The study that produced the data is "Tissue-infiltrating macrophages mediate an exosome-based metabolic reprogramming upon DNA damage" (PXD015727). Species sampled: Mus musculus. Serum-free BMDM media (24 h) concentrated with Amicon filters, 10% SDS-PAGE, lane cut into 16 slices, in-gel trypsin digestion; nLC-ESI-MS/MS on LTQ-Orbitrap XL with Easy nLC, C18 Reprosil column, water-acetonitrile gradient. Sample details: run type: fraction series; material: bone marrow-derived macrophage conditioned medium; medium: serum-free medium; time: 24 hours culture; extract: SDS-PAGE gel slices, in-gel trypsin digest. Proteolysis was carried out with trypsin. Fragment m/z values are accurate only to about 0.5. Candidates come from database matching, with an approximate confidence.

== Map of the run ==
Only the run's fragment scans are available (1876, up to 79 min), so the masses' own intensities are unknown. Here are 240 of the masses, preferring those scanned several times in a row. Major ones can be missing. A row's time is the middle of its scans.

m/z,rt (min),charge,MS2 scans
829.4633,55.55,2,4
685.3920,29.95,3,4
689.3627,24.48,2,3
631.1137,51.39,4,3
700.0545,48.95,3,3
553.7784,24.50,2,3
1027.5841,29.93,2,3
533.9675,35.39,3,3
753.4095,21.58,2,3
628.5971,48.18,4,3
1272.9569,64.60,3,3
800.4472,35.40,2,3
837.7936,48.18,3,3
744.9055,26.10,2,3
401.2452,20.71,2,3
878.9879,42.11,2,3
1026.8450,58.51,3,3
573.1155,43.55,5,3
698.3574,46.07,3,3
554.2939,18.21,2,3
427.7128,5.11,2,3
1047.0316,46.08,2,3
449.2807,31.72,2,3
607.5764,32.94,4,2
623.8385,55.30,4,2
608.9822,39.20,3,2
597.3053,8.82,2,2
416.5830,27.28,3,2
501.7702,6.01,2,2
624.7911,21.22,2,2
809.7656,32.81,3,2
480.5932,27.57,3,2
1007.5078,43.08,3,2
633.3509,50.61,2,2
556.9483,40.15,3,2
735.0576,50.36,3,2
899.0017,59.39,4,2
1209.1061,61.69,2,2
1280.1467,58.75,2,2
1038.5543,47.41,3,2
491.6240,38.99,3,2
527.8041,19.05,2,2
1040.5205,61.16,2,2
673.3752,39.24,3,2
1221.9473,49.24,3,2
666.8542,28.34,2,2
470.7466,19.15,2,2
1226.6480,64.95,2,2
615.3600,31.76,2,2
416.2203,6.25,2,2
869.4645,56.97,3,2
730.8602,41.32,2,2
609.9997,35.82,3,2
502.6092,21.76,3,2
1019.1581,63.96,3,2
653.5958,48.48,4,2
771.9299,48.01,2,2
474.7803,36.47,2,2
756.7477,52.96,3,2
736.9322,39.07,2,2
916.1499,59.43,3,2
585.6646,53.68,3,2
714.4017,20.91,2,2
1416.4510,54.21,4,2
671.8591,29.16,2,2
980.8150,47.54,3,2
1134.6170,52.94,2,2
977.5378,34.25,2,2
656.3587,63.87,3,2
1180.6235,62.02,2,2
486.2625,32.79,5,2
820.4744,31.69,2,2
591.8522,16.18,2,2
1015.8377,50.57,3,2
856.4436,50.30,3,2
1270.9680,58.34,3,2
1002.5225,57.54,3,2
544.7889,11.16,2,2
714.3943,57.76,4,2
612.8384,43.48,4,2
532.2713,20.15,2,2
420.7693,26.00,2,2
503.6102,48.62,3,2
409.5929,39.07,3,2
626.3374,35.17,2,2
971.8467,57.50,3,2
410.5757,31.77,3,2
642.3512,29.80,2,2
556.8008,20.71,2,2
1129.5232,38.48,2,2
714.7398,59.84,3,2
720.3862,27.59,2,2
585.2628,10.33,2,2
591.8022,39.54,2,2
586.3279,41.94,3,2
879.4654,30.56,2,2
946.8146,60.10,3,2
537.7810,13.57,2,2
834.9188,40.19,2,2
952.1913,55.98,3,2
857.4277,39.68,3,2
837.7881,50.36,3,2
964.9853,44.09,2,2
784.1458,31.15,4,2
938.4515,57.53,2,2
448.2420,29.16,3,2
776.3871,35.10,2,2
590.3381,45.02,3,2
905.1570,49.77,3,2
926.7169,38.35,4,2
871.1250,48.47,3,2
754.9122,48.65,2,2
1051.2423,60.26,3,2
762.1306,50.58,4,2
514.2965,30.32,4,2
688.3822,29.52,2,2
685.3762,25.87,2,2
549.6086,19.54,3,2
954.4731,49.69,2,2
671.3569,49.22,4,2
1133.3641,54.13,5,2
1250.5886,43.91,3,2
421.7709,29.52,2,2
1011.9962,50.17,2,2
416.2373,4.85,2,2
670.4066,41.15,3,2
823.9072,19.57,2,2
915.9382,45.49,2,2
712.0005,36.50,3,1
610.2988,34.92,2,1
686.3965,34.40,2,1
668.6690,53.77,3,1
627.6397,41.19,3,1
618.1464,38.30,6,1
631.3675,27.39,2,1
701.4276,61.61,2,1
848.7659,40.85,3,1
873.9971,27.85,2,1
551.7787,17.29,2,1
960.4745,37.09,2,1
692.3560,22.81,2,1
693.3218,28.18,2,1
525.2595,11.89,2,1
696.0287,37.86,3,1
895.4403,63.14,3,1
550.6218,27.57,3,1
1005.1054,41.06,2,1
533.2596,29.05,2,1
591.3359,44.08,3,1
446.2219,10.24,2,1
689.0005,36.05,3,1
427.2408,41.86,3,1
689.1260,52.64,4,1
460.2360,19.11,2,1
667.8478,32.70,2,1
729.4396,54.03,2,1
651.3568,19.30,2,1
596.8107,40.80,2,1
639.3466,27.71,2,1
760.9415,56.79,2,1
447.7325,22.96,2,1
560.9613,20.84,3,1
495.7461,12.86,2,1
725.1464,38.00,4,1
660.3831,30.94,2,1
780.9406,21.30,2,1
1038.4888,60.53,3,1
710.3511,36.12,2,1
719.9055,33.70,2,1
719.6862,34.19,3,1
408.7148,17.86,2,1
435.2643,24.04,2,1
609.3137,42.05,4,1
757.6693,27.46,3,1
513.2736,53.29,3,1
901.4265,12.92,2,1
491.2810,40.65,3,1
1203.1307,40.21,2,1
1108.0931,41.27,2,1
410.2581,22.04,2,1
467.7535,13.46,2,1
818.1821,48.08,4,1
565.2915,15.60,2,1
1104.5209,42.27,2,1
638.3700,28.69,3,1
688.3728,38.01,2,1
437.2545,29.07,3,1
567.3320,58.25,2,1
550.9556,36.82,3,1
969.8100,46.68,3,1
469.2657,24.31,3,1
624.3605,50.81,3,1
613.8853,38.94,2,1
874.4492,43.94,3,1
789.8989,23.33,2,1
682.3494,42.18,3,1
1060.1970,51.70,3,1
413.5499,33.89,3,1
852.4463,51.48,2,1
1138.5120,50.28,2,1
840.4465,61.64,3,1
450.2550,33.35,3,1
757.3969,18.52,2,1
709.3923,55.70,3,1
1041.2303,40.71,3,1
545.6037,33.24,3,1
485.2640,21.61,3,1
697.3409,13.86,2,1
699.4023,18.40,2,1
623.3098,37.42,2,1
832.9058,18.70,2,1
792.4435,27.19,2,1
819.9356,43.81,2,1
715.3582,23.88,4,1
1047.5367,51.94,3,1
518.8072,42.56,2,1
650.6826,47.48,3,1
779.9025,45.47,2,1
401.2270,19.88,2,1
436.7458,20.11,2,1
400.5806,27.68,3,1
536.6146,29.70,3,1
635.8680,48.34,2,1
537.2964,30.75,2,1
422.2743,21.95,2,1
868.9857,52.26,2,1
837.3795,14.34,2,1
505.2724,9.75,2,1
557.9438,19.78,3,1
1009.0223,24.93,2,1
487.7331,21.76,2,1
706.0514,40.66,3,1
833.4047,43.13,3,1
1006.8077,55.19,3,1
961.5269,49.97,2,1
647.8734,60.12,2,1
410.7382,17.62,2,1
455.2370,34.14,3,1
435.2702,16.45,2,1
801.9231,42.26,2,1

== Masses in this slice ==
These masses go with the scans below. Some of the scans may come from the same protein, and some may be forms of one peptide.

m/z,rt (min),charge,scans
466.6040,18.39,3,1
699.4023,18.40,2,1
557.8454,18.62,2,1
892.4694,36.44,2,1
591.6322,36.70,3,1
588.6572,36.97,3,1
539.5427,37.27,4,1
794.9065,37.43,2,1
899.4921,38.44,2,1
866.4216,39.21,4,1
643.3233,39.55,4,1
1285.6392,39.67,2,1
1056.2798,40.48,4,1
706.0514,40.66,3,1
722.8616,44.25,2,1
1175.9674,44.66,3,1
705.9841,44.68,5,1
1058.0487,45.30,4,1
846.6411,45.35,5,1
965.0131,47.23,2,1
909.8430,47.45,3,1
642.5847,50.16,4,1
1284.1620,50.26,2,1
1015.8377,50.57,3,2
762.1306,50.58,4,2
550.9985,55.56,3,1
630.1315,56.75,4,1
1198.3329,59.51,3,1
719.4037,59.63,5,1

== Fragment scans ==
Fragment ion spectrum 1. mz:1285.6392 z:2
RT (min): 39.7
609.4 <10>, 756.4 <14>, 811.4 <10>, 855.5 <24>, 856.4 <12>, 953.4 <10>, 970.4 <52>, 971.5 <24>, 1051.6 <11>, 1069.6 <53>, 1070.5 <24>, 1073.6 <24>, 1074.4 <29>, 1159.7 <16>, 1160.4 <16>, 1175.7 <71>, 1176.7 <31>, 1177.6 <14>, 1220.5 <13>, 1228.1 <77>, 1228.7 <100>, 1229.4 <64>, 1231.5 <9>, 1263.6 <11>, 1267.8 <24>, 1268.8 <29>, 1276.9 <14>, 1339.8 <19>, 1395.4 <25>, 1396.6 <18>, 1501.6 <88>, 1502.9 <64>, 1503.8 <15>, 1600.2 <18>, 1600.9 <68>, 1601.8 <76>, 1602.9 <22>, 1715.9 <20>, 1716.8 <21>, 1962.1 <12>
Interpretation: DHGDLAFVDVPNDSSFQIVKNPR
Conf.: 90%
Peak assignments: 1175.7 is y10; 1501.6 is y13 +PND; 1600.9 is y14 +V; 1715.9 is y15 +D; 1962.1 is y17 +FV; 1073.6 is y19²⁺ +LA; 1159.7 is y21²⁺ +GD; 1228.1 is y22²⁺ +H; 609.4 is b6; 756.4 is b7 +F; 855.5 is b8 +V; 970.4 is b9 +D; 1069.6 is b10 +V; 953.4 is b9-NH3; 1051.6 is b10-H2O; 1263.6 is b12-NH3; 1276.9 is parent-H2O²⁺; 856.4 is b8+i; 971.5 is b9+i; 1070.5 is b10+i; 1176.7 is y10+i; 1601.8 is y14+i

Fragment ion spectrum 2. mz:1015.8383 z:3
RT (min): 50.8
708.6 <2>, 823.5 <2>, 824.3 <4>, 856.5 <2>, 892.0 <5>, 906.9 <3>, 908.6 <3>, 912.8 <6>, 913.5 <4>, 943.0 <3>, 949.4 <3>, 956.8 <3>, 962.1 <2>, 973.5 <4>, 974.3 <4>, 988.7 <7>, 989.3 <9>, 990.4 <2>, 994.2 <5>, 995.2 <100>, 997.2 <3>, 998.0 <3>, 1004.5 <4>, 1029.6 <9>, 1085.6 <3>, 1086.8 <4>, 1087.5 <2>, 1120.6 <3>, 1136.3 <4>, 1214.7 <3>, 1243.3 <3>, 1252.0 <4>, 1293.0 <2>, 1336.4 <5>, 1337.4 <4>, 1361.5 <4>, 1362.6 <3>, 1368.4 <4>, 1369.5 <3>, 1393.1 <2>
Interpretation: YFSM(+15.99)TEVDKLGIGKVM(+15.99)EETFSYLLGR
Conf.: 90%
Peak assignments: 1085.6 is y9; 1214.7 is y10 +E; 1361.5 is y11 +M(+15.99); 823.5 is y14²⁺ +GKV; 908.6 is y16²⁺ +GI; 989.3 is b8; 990.4 is b8+i; 1362.6 is y11+i

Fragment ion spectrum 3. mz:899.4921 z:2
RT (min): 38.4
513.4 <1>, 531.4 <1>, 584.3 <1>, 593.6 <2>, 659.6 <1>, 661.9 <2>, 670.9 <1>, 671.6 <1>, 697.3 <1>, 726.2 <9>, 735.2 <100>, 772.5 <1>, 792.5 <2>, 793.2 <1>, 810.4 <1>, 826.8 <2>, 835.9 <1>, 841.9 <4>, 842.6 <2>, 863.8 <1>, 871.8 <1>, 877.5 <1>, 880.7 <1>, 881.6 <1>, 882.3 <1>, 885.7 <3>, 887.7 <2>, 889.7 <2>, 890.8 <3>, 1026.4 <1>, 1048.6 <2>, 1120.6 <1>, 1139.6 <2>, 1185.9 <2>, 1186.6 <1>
Interpretation: DVDPGEHYIIKTLGIK
Conf.: 99%
Peak assignments: 885.7 is y8; 1048.6 is y9 +Y; 735.2 is y13²⁺; 841.9 is y15²⁺ +VD; 1139.6 is b10; 826.8 is b15²⁺; 726.2 is y13-H2O²⁺; 890.8 is parent-H2O²⁺

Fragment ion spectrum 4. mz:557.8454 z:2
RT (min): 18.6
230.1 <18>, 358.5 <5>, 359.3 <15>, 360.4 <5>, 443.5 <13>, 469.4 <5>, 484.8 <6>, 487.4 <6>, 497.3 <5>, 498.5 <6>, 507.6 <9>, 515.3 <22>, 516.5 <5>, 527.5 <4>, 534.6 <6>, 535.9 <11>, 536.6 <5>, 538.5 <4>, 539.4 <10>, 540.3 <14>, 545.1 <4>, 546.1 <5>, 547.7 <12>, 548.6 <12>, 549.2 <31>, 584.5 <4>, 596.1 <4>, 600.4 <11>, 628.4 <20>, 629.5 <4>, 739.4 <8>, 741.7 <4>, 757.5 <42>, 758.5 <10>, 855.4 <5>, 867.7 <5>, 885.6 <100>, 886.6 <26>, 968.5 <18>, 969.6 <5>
Interpretation: TKKELPSALK
Conf.: 99%
Peak assignments: 515.3 is y5; 628.4 is y6 +L; 757.5 is y7 +E; 885.6 is y8 +K; 443.5 is y8²⁺; 507.6 is y9²⁺ +K; 230.1 is b2 +TK; 487.4 is b4 +KE; 600.4 is b5 +L; 855.4 is b8 +PSA; 968.5 is b9 +L; 497.3 is y5-H2O; 739.4 is y7-H2O; 867.7 is y8-H2O; 469.4 is b4-H2O; 549.2 is parent-H2O²⁺; 629.5 is y6+i; 758.5 is y7+i; 886.6 is y8+i; 969.6 is b9+i

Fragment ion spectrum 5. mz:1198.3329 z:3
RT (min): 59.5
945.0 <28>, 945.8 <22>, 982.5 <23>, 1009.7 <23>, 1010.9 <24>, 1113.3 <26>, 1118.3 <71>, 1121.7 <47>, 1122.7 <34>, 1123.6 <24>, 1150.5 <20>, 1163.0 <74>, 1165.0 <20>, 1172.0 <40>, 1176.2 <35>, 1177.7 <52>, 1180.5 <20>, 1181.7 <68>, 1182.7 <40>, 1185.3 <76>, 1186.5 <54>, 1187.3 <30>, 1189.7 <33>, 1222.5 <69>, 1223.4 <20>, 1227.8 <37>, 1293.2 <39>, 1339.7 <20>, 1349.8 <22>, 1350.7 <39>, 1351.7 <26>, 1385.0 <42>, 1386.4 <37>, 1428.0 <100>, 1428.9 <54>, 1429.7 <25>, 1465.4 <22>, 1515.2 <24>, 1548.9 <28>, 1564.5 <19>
Interpretation: ELPSALKSALSGHLETVILGLLKTPAQYDASELK
Conf.: 60%
Runners-up: anything else, probability 40%
Peak assignments: 1121.7 is y10; 1222.5 is y11 +T; 1350.7 is y12 +K; 1428.0 is y27²⁺; 1385.0 is b27²⁺; 1113.3 is b22-H2O²⁺; 1122.7 is y10+i; 1223.4 is y11+i; 1351.7 is y12+i

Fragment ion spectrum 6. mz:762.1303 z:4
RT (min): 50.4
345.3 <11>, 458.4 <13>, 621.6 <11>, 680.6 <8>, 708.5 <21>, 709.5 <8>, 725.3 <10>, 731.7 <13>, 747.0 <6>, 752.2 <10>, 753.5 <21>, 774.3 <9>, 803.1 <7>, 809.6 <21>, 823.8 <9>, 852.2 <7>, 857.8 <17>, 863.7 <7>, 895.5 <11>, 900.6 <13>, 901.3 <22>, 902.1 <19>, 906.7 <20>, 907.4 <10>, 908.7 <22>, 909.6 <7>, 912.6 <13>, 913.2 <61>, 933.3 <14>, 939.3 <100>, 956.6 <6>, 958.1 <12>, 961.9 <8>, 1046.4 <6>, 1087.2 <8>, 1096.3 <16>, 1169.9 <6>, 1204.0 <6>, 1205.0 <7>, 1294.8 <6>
Interpretation: YFSM(+15.99)TEVDKLGIGKVM(+15.99)EETFSYLLGR
Conf.: 90%
Peak assignments: 345.3 is y3 +LGR; 458.4 is y4 +L; 621.6 is y5 +Y; 708.5 is y6 +S; 956.6 is y8 +TF; 823.8 is y14²⁺; 908.7 is y16²⁺ +GI; 961.9 is y25³⁺; 1096.3 is b19²⁺; 1169.9 is b20²⁺ +F; 1294.8 is b22²⁺ +SY; 863.7 is b22³⁺; 901.3 is b23³⁺ +L; 958.1 is b25³⁺ +LG; 709.5 is y6+i

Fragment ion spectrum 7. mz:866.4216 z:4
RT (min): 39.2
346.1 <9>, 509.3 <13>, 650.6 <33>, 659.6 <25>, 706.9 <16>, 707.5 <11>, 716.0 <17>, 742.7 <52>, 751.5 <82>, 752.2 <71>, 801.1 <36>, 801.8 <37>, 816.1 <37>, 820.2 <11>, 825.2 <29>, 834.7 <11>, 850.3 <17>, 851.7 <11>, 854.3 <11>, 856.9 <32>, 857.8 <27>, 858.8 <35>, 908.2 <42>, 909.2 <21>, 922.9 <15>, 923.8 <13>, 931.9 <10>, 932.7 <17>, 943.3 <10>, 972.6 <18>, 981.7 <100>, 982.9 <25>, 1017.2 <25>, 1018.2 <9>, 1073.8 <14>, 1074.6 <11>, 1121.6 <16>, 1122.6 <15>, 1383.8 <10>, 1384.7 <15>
Interpretation: ETEYDVRDHGDLAFVDVPNDSSFQIVKNPR
Conf.: 90%
Peak assignments: 854.3 is y7; 801.1 is y14²⁺; 858.8 is y15²⁺ +D; 908.2 is y16²⁺ +V; 1017.2 is y18²⁺ +AF; 1073.8 is y19²⁺ +L; 659.6 is b11²⁺; 825.2 is b14²⁺ +LAF; 931.9 is b16²⁺ +VD; 922.9 is b16-H2O²⁺; 716.0 is b12²⁺ or y19³⁺; 751.5 is b13²⁺ or y13²⁺; 972.6 is b17-H2O²⁺ or y17-H2O²⁺; 981.7 is y17²⁺ or b17²⁺

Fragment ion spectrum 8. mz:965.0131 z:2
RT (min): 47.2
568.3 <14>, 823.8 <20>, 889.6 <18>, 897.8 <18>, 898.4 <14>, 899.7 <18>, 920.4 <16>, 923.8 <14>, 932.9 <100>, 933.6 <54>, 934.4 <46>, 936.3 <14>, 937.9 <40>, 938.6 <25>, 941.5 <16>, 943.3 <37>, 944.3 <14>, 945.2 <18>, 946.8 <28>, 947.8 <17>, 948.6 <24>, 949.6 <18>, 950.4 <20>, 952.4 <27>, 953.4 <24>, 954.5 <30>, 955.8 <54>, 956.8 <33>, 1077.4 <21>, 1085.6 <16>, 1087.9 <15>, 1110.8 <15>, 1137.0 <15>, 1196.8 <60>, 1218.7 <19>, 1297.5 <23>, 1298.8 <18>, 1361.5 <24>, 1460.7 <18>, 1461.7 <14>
Against scan 2, this peptide measures about 1116.48 Da lighter. Recurring here: scan 2's y9, y11 and y14²⁺.
Interpretation: LGIGKVM(+15.99)EETFSYLLGR
Conf.: 90%
Peak assignments: 1085.6 is y9; 1361.5 is y11 +M(+15.99)E; 1460.7 is y12 +V; 823.8 is y14²⁺ +GK; 568.3 is b6; 955.8 is parent-H2O²⁺; 1461.7 is y12+i

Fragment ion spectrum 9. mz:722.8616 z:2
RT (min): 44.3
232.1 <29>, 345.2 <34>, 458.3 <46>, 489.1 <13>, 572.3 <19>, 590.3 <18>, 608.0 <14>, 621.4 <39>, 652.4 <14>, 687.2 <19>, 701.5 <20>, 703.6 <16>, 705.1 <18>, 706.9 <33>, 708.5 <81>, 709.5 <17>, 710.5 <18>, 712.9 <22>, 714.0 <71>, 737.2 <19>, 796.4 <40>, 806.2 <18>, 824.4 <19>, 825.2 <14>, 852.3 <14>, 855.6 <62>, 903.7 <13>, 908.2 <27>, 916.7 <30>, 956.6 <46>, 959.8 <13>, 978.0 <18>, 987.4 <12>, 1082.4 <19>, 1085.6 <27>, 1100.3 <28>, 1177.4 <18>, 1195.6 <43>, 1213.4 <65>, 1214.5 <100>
Relative to scan 6, this peptide measures about 1600.78 Da lighter. Recurring here: that scan's y3, y4, y5, y6 and y8.
Interpretation: VMEETFSYLLGR
Conf.: 99%
Peak assignments: 232.1 is y2 +GR; 345.2 is y3 +L; 458.3 is y4 +L; 621.4 is y5 +Y; 708.5 is y6 +S; 855.6 is y7 +F; 956.6 is y8 +T; 1085.6 is y9 +E; 1214.5 is y10 +E; 608.0 is y10²⁺; 489.1 is b4; 590.3 is b5 +T; 737.2 is b6 +F; 824.4 is b7 +S; 987.4 is b8 +Y; 572.3 is b5-H2O; 1082.4 is b9-H2O; 1195.6 is b10-H2O; 714.0 is parent-H2O²⁺; 709.5 is y6+i

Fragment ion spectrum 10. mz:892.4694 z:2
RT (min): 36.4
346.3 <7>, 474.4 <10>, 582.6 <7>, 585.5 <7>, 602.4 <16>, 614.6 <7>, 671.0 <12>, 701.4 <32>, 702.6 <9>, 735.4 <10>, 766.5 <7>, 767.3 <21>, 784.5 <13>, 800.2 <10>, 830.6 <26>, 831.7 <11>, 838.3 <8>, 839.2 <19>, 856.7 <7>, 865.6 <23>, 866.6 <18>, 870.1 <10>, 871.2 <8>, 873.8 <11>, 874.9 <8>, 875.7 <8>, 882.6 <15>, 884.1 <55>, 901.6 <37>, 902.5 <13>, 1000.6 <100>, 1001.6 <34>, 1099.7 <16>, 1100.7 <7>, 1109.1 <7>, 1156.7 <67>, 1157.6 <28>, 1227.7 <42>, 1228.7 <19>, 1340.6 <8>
Interpretation: ANEELAGVVAEVQKNGR
Conf.: 99%
Peak assignments: 346.3 is y3 +NGR; 474.4 is y4 +K; 602.4 is y5 +Q; 701.4 is y6 +V; 830.6 is y7 +E; 901.6 is y8 +A; 1000.6 is y9 +V; 1099.7 is y10 +V; 1156.7 is y11 +G; 1227.7 is y12 +A; 614.6 is y12²⁺; 671.0 is y13²⁺ +L; 735.4 is y14²⁺ +E; 800.2 is y15²⁺ +E; 784.5 is b8; 585.5 is y5-NH3; 766.5 is b8-H2O; 702.6 is y6+i; 831.7 is y7+i; 902.5 is y8+i; 1001.6 is y9+i; 1100.7 is y10+i; 1157.6 is y11+i; 1228.7 is y12+i

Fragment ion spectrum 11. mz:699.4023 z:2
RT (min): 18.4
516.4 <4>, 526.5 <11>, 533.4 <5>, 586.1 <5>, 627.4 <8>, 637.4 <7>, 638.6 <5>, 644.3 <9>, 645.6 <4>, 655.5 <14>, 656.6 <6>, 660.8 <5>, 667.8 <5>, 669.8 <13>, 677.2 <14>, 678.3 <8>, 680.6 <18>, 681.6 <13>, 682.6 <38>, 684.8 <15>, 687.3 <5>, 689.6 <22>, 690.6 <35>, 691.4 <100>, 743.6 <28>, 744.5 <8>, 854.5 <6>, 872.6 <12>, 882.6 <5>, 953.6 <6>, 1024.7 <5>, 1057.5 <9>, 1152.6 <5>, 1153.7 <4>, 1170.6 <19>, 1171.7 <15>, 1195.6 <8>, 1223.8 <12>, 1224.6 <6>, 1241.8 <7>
Interpretation: ARLGKEVQAAQAR
Conf.: 99%
Peak assignments: 516.4 is y5; 644.3 is y6 +Q; 743.6 is y7 +V; 872.6 is y8 +E; 1057.5 is y10 +GK; 1170.6 is y11 +L; 586.1 is y11²⁺; 526.5 is b5; 655.5 is b6 +E; 882.6 is b8 +VQ; 953.6 is b9 +A; 1024.7 is b10 +A; 1223.8 is b12 +QA; 637.4 is b6-H2O; 627.4 is y6-NH3 or a6; 690.6 is parent-H2O²⁺; 691.4 is parent-NH3²⁺; 656.6 is b6+i; 744.5 is y7+i; 1171.7 is y11+i

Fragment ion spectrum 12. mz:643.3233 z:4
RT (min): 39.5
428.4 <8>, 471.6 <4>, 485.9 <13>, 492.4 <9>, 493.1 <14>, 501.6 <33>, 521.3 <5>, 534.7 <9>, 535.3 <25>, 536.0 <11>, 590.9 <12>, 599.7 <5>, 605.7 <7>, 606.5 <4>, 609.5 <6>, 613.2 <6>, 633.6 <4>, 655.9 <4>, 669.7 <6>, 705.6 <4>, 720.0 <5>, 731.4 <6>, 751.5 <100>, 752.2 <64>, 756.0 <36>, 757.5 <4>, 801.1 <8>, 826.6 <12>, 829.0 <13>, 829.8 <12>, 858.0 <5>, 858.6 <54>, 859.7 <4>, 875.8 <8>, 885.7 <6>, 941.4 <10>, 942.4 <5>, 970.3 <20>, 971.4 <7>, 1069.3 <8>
The same neutral mass as scan 1, at another charge and at about the same time. Recurring here: that scan's b7, b9 and b10.
Interpretation: DHGDLAFVDVPNDSSFQIVKNPR
Conf.: 90%
Peak assignments: 613.2 is y5; 751.5 is y13²⁺; 801.1 is y14²⁺ +V; 858.6 is y15²⁺ +D; 605.7 is y16³⁺ +V; 756.0 is b7; 428.4 is b8²⁺ +V; 970.3 is b9 +D; 485.9 is b9²⁺; 1069.3 is b10 +V; 535.3 is b10²⁺; 501.6 is y13³⁺ or y8²⁺; 971.4 is b9+i

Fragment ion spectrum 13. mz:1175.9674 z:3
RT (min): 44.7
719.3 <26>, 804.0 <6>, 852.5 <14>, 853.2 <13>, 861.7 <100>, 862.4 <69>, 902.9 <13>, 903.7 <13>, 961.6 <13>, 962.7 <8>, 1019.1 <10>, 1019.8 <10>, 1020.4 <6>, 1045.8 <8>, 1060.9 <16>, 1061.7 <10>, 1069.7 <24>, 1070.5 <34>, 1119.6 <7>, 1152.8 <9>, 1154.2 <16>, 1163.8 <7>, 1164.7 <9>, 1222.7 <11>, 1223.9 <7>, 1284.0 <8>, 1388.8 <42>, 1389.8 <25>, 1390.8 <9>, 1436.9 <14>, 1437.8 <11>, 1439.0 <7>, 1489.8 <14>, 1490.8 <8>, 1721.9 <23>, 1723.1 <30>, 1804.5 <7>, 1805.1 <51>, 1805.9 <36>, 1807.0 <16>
Interpretation: KKRPIHLSFDVDGLDPAFTPATGTPVLGGLSYR
Conf.: 90%
Peak assignments: 961.6 is y9; 1119.6 is y11 +GT; 1388.8 is y14 +PAT; 1489.8 is y15 +T; 1805.1 is y18 +PAF; 902.9 is y18²⁺; 1045.8 is y21²⁺ +GLD; 1152.8 is y23²⁺ +VD; 1284.0 is y25²⁺ +FD; 1222.7 is b10; 1436.9 is b12 +VD; 719.3 is b12²⁺; 804.0 is b14²⁺ +GL; 1721.9 is b15 +D; 861.7 is b15²⁺; 1019.1 is b18²⁺ +PAF; 1069.7 is b19²⁺ +T; 1060.9 is b19-H2O²⁺; 962.7 is y9+i; 1223.9 is b10+i; 1389.8 is y14+i; 1490.8 is y15+i; 1723.1 is b15+i

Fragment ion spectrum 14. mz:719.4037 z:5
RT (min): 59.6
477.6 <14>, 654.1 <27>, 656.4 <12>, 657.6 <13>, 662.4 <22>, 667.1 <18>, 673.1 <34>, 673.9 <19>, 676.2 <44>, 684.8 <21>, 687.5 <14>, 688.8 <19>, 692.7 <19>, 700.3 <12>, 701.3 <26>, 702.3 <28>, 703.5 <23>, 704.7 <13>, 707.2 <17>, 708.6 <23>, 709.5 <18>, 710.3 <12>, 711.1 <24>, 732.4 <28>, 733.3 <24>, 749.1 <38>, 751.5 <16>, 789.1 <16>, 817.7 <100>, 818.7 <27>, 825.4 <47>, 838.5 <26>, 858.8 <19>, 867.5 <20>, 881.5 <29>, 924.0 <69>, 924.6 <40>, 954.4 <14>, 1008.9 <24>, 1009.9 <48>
Interpretation: ELPSALKSALSGHLETVILGLLKTPAQYDASELK
Conf.: 90%
Peak assignments: 662.4 is y6; 825.4 is y7 +Y; 676.2 is y12²⁺; 789.1 is y14²⁺ +LL; 867.5 is b17²⁺; 924.0 is b18²⁺ +I; 673.1 is b20³⁺ +LG; 817.7 is y15²⁺ or b16²⁺

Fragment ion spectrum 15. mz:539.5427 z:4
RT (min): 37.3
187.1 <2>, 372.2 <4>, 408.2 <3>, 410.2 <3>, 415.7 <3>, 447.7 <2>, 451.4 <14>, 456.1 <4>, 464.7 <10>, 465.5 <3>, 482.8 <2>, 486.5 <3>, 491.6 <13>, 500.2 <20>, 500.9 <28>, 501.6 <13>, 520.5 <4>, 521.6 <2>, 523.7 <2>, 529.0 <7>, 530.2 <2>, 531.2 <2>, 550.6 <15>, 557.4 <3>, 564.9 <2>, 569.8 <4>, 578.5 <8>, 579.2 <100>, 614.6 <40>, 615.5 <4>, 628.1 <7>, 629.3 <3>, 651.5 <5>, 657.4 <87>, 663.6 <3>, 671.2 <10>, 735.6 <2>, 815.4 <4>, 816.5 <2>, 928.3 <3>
Compared with scan 10, this peptide measures about 371.22 Da heavier. The peaks in common include that scan's y12²⁺, y13²⁺ and y14²⁺.
Interpretation: SVGKANEELAGVVAEVQKNGR
Conf.: 99%
Peak assignments: 415.7 is y7²⁺; 451.4 is y8²⁺ +A; 550.6 is y10²⁺ +VV; 579.2 is y11²⁺ +G; 614.6 is y12²⁺ +A; 671.2 is y13²⁺ +L; 735.6 is y14²⁺ +E; 657.4 is y19³⁺; 187.1 is b2 +SV; 372.2 is b4 +GK; 557.4 is b6 +AN; 815.4 is b8 +EE; 408.2 is b8²⁺; 928.3 is b9 +L; 464.7 is b9²⁺; 500.2 is b10²⁺ +A; 529.0 is b11²⁺ +G; 578.5 is b12²⁺ +V; 628.1 is b13²⁺ +V; 663.6 is b14²⁺ +A; 816.5 is b8+i

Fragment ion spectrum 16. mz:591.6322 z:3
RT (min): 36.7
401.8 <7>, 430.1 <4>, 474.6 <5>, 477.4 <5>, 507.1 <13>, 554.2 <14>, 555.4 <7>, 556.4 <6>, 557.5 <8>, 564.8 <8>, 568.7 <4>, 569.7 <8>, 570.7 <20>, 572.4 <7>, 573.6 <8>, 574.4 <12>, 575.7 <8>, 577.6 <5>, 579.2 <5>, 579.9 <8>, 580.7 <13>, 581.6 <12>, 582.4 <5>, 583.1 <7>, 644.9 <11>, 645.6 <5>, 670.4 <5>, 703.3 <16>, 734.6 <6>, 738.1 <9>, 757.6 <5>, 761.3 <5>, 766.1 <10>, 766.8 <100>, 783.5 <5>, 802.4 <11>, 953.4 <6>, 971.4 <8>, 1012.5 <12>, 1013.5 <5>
Interpretation: LKGWFEPIVEDM(+15.99)HR
Conf.: 99%
Peak assignments: 574.4 is y4; 703.3 is y5 +E; 802.4 is y6 +V; 401.8 is y6²⁺; 1012.5 is y8 +PI; 507.1 is y8²⁺; 644.9 is y10²⁺ +FE; 738.1 is y11²⁺ +W; 766.8 is y12²⁺ +G; 554.2 is y13³⁺ +K; 971.4 is b8; 1013.5 is y8+i

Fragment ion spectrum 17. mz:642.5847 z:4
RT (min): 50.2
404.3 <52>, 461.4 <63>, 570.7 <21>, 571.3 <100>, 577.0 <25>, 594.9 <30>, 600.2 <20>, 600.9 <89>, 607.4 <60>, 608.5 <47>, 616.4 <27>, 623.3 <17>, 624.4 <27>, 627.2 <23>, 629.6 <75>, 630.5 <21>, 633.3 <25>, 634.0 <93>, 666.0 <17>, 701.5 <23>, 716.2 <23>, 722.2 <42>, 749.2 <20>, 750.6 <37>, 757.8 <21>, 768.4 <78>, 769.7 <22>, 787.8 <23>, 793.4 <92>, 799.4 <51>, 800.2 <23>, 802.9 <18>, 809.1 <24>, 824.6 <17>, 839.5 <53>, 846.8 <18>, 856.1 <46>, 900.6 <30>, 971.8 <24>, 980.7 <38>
Interpretation: TAEEVKSTVNTAVALTLAC(+57.02)FGTQR
Conf.: 90%
Peak assignments: 404.3 is y3 +TQR; 461.4 is y4 +G; 768.4 is y6 +C(+57.02)F; 839.5 is y7 +A; 616.4 is b12²⁺; 666.0 is b13²⁺ +V; 701.5 is b14²⁺ +A; 757.8 is b15²⁺ +L; 900.6 is b18²⁺ +TLA; 980.7 is b19²⁺ +C(+57.02); 802.9 is y15-H2O²⁺; 971.8 is b19-H2O²⁺; 799.4 is y22³⁺ or b16-H2O²⁺

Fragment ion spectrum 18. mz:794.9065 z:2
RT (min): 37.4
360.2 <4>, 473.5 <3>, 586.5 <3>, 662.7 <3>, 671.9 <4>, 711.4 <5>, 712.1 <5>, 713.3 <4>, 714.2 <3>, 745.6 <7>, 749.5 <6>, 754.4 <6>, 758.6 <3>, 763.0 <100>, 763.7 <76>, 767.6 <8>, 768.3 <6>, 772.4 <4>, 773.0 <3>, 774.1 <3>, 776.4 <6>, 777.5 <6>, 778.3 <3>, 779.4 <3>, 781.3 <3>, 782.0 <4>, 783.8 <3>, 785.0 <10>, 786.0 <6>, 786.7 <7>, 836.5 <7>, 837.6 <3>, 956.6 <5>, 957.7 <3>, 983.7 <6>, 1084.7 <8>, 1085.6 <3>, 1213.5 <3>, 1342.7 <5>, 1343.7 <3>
Interpretation: VM(+15.99)EETFSYLLGRK
Conf.: 99%
Peak assignments: 360.2 is y3 +GRK; 473.5 is y4 +L; 586.5 is y5 +L; 749.5 is y6 +Y; 836.5 is y7 +S; 983.7 is y8 +F; 1084.7 is y9 +T; 1213.5 is y10 +E; 1342.7 is y11 +E; 671.9 is y11²⁺; 745.6 is y12²⁺ +M(+15.99); 837.6 is y7+i; 1085.6 is y9+i; 1343.7 is y11+i

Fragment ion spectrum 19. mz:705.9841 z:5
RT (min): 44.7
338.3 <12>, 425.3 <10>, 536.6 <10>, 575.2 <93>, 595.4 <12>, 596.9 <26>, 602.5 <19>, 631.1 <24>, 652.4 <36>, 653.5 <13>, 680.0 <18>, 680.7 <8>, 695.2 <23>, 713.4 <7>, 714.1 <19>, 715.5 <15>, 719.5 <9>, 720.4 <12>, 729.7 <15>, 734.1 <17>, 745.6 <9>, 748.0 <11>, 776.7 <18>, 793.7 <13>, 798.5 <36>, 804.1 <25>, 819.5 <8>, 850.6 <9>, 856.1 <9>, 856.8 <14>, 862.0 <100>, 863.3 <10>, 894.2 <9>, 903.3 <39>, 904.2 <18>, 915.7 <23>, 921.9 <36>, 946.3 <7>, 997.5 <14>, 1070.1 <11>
The same neutral mass as scan 13, in a different charge state and at about the same time. The peaks in common include that scan's b14²⁺, b19²⁺ and y18²⁺.
Interpretation: KKRPIHLSFDVDGLDPAFTPATGTPVLGGLSYR
Conf.: 90%
Peak assignments: 338.3 is y2 +YR; 425.3 is y3 +S; 595.4 is y5 +GL; 652.4 is y6 +G; 903.3 is y18²⁺; 804.1 is b14²⁺; 680.0 is b18³⁺; 1070.1 is b19²⁺ +T; 713.4 is b19³⁺; 856.1 is b24³⁺; 653.5 is y6+i

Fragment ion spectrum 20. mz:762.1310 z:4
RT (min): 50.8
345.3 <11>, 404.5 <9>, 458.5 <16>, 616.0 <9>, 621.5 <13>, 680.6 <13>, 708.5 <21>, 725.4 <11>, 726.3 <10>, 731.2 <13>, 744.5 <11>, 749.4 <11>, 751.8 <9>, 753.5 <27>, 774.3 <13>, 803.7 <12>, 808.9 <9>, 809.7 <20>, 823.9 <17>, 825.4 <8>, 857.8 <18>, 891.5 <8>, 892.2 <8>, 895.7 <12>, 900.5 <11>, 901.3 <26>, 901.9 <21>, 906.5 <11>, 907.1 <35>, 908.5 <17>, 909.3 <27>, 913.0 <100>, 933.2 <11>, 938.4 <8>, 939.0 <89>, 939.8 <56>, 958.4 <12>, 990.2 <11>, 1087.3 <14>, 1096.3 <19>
The same precursor as scan 6 and at about the same time. Recurring here: that scan's b19²⁺, y3, y4, y5, y6, y14²⁺ and y16²⁺.
Interpretation: YFSM(+15.99)TEVDKLGIGKVM(+15.99)EETFSYLLGR
Conf.: 90%
Peak assignments: 345.3 is y3 +LGR; 458.5 is y4 +L; 621.5 is y5 +Y; 708.5 is y6 +S; 823.9 is y14²⁺; 908.5 is y16²⁺ +GI; 616.0 is b10²⁺; 1096.3 is b19²⁺; 939.0 is b24³⁺; 938.4 is y8-H2O; 731.2 is y12²⁺ or b19³⁺

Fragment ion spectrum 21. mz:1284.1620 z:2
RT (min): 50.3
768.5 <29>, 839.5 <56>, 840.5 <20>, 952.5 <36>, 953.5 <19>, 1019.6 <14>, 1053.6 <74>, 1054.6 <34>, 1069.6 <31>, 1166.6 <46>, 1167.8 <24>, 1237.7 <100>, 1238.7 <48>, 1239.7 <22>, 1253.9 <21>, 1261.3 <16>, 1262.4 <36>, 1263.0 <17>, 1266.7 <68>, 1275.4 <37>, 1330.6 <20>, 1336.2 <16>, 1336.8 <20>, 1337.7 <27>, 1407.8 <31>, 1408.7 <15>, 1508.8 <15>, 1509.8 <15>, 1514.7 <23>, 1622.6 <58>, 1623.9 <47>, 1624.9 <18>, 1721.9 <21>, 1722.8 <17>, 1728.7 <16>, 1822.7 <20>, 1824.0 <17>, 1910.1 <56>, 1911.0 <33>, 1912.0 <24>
Interpretation: TAEEVKSTVNTAVALTLAC(+57.02)FGTQR
Conf.: 99%
Peak assignments: 768.5 is y6; 839.5 is y7 +A; 952.5 is y8 +L; 1053.6 is y9 +T; 1166.6 is y10 +L; 1237.7 is y11 +A; 1336.8 is y12 +V; 1407.8 is y13 +A; 1508.8 is y14 +T; 1721.9 is y16 +VN; 1910.1 is y18 +ST; 1019.6 is y19²⁺ +K; 1069.6 is y20²⁺ +V; 1330.6 is b13; 1514.7 is b15 +AL; 1275.4 is parent-H2O²⁺; 840.5 is y7+i; 953.5 is y8+i; 1054.6 is y9+i; 1167.8 is y10+i; 1238.7 is y11+i; 1408.7 is y13+i; 1509.8 is y14+i; 1722.8 is y16+i; 1911.0 is y18+i

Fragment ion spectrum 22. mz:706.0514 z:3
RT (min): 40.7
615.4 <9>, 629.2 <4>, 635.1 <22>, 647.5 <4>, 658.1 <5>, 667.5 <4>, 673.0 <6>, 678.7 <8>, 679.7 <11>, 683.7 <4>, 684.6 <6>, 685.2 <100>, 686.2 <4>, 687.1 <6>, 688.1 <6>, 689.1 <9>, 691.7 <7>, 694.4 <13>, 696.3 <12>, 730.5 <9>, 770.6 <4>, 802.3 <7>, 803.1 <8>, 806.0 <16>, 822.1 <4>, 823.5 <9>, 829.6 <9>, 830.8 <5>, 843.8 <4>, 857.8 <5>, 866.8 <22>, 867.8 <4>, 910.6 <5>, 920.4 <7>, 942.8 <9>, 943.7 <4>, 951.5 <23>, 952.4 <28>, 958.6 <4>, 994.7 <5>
Interpretation: TLGIKYFSM(+15.99)TEVDKLGIGK
Conf.: 99%
Peak assignments: 615.4 is y6; 730.5 is y7 +D; 829.6 is y8 +V; 958.6 is y9 +E; 647.5 is y12²⁺ +SM(+15.99)T; 866.8 is y15²⁺ +KYF; 951.5 is y17²⁺ +GI; 823.5 is b7; 910.6 is b8 +S; 685.2 is b12-H2O²⁺

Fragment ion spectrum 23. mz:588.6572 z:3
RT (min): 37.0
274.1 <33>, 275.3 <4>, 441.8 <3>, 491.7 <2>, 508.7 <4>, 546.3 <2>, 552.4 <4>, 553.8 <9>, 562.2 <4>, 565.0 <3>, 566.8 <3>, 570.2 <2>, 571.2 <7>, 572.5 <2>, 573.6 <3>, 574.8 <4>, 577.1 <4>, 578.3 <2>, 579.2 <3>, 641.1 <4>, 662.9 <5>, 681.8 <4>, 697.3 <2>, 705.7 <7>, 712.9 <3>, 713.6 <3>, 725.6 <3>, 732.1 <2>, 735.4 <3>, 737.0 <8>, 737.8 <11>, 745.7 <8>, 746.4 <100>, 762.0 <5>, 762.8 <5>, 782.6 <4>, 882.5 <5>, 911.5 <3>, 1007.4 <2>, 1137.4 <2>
Interpretation: AGLLEKLKETEYDVR
Conf.: 99%
Peak assignments: 274.1 is y2 +VR; 552.4 is y4 +YD; 782.6 is y6 +TE; 911.5 is y7 +E; 577.1 is y9²⁺ +LK; 641.1 is y10²⁺ +K; 705.7 is y11²⁺ +E; 762.0 is y12²⁺ +L; 725.6 is b7; 745.7 is b13²⁺; 737.8 is b13-NH3²⁺

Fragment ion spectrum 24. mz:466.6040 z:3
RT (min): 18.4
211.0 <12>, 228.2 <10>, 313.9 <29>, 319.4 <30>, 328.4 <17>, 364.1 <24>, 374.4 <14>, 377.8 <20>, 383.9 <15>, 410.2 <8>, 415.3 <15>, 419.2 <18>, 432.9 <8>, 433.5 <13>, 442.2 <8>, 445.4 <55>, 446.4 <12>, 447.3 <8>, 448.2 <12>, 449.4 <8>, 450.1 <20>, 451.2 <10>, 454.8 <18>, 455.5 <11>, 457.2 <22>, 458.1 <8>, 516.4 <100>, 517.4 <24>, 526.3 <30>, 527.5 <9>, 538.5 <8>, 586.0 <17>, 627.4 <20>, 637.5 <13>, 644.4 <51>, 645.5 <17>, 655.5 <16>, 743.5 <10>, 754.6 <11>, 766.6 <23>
The same neutral mass as scan 11, in a different charge state and at about the same time. The peaks in common include scan 11's b5, b6, y5, y6, y7 and y11²⁺.
Interpretation: ARLGKEVQAAQAR
Conf.: 99%
Peak assignments: 374.4 is y3 +QAR; 445.4 is y4 +A; 516.4 is y5 +A; 644.4 is y6 +Q; 743.5 is y7 +V; 586.0 is y11²⁺; 228.2 is b2 +AR; 526.3 is b5 +LGK; 655.5 is b6 +E; 328.4 is b6²⁺; 754.6 is b7 +V; 377.8 is b7²⁺; 637.5 is b6-H2O; 432.9 is b8-H2O²⁺; 446.4 is y4+i; 517.4 is y5+i; 527.5 is b5+i; 645.5 is y6+i

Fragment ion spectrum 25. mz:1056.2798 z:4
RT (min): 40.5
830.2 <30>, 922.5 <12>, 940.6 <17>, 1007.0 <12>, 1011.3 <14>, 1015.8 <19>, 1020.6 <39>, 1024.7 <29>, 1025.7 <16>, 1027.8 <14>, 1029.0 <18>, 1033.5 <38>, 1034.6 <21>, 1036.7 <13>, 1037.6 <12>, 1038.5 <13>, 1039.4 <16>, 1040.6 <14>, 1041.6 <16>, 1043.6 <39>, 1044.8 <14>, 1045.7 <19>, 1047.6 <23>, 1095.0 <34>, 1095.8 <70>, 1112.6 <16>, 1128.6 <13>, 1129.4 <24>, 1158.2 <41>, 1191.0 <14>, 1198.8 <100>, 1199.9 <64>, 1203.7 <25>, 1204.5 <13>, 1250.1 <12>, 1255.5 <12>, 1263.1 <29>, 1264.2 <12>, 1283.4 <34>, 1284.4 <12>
Interpretation: LSLEGDHSTPPSAYGSVKPYTNFDAERDALNIETAVKTK
Conf.: 90%
Peak assignments: 830.2 is y15²⁺; 1198.8 is y21²⁺; 940.6 is b9; 922.5 is b9-H2O or b26³⁺; 1095.0 is b21²⁺ or y30³⁺

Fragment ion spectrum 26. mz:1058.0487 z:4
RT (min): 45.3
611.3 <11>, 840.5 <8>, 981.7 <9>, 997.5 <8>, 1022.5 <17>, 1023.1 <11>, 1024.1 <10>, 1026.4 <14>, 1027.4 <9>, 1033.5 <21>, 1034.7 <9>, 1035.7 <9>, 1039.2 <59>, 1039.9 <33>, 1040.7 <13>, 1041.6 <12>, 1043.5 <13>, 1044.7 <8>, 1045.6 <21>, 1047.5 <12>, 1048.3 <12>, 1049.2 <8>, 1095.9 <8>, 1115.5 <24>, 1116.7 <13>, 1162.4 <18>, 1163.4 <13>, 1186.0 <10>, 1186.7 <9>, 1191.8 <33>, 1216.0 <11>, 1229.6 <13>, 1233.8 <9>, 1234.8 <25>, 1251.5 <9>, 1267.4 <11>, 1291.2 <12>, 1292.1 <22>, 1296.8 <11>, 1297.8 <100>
Interpretation: TAEEVKSTVNTAVALTLAC(+57.02)FGTQREGNHKPGTDYLKPPK
Conf.: 90%
Peak assignments: 1115.5 is y10; 1216.0 is y21²⁺; 1251.5 is y22²⁺ +A; 1095.9 is y30³⁺; 1039.2 is b29³⁺; 1162.4 is b33³⁺ or y32³⁺; 1116.7 is y10+i

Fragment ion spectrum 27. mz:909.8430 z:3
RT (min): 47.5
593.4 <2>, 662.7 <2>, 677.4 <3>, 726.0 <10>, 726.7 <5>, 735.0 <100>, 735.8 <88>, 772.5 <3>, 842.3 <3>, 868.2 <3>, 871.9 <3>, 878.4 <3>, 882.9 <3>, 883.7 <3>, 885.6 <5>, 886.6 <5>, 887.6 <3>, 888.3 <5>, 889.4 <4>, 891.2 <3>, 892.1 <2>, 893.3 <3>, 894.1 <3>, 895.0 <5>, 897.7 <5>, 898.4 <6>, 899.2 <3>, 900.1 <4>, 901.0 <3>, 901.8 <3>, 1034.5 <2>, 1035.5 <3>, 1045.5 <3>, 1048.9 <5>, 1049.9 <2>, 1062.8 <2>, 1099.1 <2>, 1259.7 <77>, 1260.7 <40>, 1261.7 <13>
Interpretation: DIVYIGLRDVDPGEHYIIKTLGIK
Conf.: 90%
Peak assignments: 772.5 is y7; 885.6 is y8 +I; 735.0 is y13²⁺; 1062.8 is y19²⁺; 1045.5 is b9; 1259.7 is b11 +VD; 1099.1 is b19²⁺; 726.0 is y13-H2O²⁺; 1260.7 is b11+i

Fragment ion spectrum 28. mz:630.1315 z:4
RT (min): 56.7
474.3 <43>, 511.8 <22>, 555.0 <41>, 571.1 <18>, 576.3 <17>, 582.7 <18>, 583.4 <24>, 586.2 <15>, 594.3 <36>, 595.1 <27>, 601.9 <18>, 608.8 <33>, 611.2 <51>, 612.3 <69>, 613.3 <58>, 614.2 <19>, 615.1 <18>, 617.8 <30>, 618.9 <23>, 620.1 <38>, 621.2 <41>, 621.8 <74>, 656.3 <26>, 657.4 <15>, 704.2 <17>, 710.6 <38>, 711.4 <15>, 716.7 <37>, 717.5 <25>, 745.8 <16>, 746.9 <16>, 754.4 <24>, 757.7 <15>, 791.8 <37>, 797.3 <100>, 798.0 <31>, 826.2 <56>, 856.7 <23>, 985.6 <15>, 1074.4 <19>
Interpretation: KELPSALKSALSGHLETVILGLLK
Conf.: 90%
Peak assignments: 656.3 is y6; 856.7 is y8 +TV; 985.6 is y9 +E; 746.9 is y14²⁺; 826.2 is y16²⁺ +SA; 1074.4 is y21²⁺; 716.7 is y21³⁺; 754.4 is y22³⁺ +L; 797.3 is y23³⁺ +E; 710.6 is b14²⁺; 511.8 is b15³⁺ +L; 555.0 is b5 or b16³⁺; 657.4 is y6+i

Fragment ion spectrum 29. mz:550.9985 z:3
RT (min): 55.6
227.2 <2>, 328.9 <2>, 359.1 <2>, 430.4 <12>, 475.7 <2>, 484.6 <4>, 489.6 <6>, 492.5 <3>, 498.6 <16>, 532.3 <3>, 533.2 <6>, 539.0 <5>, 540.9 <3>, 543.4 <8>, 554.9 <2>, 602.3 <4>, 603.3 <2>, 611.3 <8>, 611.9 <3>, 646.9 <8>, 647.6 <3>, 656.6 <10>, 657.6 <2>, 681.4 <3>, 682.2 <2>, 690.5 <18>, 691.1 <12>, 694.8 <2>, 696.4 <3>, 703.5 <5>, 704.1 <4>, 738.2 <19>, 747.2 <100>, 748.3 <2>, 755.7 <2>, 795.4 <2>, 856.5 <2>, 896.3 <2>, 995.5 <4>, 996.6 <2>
Interpretation: SALSGHLETVILGLLK
Conf.: 99%
Peak assignments: 430.4 is y4; 543.4 is y5 +L; 656.6 is y6 +I; 328.9 is y6²⁺; 646.9 is y12²⁺; 690.5 is y13²⁺ +S; 747.2 is y14²⁺ +L; 795.4 is b8; 896.3 is b9 +T; 995.5 is b10 +V; 554.9 is b11²⁺ +I; 696.4 is b14²⁺ +LGL; 540.9 is y10-H2O²⁺; 681.4 is y13-H2O²⁺; 738.2 is y14-H2O²⁺; 498.6 is b10²⁺ or y14³⁺; 657.6 is y6+i; 996.6 is b10+i

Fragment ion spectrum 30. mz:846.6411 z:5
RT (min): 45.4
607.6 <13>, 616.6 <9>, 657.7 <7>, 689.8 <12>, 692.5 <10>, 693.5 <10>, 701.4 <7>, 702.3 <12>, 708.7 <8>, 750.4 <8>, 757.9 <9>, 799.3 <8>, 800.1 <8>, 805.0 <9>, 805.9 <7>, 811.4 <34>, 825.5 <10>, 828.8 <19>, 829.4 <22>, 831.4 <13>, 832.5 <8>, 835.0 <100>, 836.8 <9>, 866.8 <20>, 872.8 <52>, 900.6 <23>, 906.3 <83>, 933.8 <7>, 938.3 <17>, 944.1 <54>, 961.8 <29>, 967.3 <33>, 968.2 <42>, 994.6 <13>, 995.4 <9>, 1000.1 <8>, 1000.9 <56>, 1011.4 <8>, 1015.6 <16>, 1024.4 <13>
Compared with scan 17, the neutral mass is about 1661.86 Da heavier. The peaks in common include scan 17's b12²⁺, b14²⁺ and b18²⁺.
Interpretation: TAEEVKSTVNTAVALTLAC(+57.02)FGTQREGNHKPGTDYLKPPK
Conf.: 60%
Runners-up: anything else, probability 40%
Peak assignments: 967.3 is y26³⁺; 616.6 is b12²⁺; 701.4 is b14²⁺ +VA; 900.6 is b18²⁺; 829.4 is b8-NH3

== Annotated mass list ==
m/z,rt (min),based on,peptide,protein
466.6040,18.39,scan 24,ARLGKEVQAAQAR,Apoe
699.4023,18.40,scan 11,ARLGKEVQAAQAR,Apoe
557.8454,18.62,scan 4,TKKELPSALK,Anxa2
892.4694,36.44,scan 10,ANEELAGVVAEVQKNGR,Arg1
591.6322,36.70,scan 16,LKGWFEPIVEDM(+15.99)HR,Apoe
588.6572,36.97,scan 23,AGLLEKLKETEYDVR,Arg1
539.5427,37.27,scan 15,SVGKANEELAGVVAEVQKNGR,Arg1
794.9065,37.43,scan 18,VM(+15.99)EETFSYLLGRK,Arg1
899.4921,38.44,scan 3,DVDPGEHYIIKTLGIK,Arg1
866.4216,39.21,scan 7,ETEYDVRDHGDLAFVDVPNDSSFQIVKNPR,Arg1
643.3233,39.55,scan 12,DHGDLAFVDVPNDSSFQIVKNPR,Arg1
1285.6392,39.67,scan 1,DHGDLAFVDVPNDSSFQIVKNPR,Arg1
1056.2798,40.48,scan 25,LSLEGDHSTPPSAYGSVKPYTNFDAERDALNIETAVKTK,Anxa2
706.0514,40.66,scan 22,TLGIKYFSM(+15.99)TEVDKLGIGK,Arg1
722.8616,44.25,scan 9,VMEETFSYLLGR,Arg1
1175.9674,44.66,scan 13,KKRPIHLSFDVDGLDPAFTPATGTPVLGGLSYR,Arg1
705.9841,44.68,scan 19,KKRPIHLSFDVDGLDPAFTPATGTPVLGGLSYR,Arg1
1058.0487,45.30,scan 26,TAEEVKSTVNTAVALTLAC(+57.02)FGTQREGNHKPGTDYLKPPK,Arg1
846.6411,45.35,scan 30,TAEEVKSTVNTAVALTLAC(+57.02)FGTQREGNHKPGTDYLKPPK (uncertain),"Arg1, if the peptide is right"
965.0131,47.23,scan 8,LGIGKVM(+15.99)EETFSYLLGR,Arg1
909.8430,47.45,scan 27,DIVYIGLRDVDPGEHYIIKTLGIK,Arg1
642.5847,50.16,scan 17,TAEEVKSTVNTAVALTLAC(+57.02)FGTQR,Arg1
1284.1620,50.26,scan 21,TAEEVKSTVNTAVALTLAC(+57.02)FGTQR,Arg1
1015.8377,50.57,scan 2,YFSM(+15.99)TEVDKLGIGKVM(+15.99)EETFSYLLGR,Arg1
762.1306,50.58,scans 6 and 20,YFSM(+15.99)TEVDKLGIGKVM(+15.99)EETFSYLLGR,Arg1
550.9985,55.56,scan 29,SALSGHLETVILGLLK,Anxa2
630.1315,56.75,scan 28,KELPSALKSALSGHLETVILGLLK,Anxa2
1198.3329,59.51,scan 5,ELPSALKSALSGHLETVILGLLKTPAQYDASELK (uncertain),"Anxa2, if the peptide is right"
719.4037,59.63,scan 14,ELPSALKSALSGHLETVILGLLKTPAQYDASELK,Anxa2

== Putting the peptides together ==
- Scans 1, 2, 3, 6, 7, 8, 9, 10, 12, 13, 15, 17, 18, 19, 20, 21, 22, 23, 26 and 27: 15 peptides of Arginase-1 (Arg1, Q61176). These scans cover residues 34-92, 173-255 and 285-323 of its 323 residues. Scan 30 may belong here too.
- Scans 4, 14, 25, 28 and 29: 5 peptides of Annexin A2 (Anxa2, P07356). These scans cover residues 11-49 and 79-115 of its 339 residues. Scan 5 may belong here too.
- Scans 11, 16 and 24: 2 peptides of Apolipoprotein E (Apoe, P08226). These scans cover residues 101-113 and 271-284 of its 311 residues.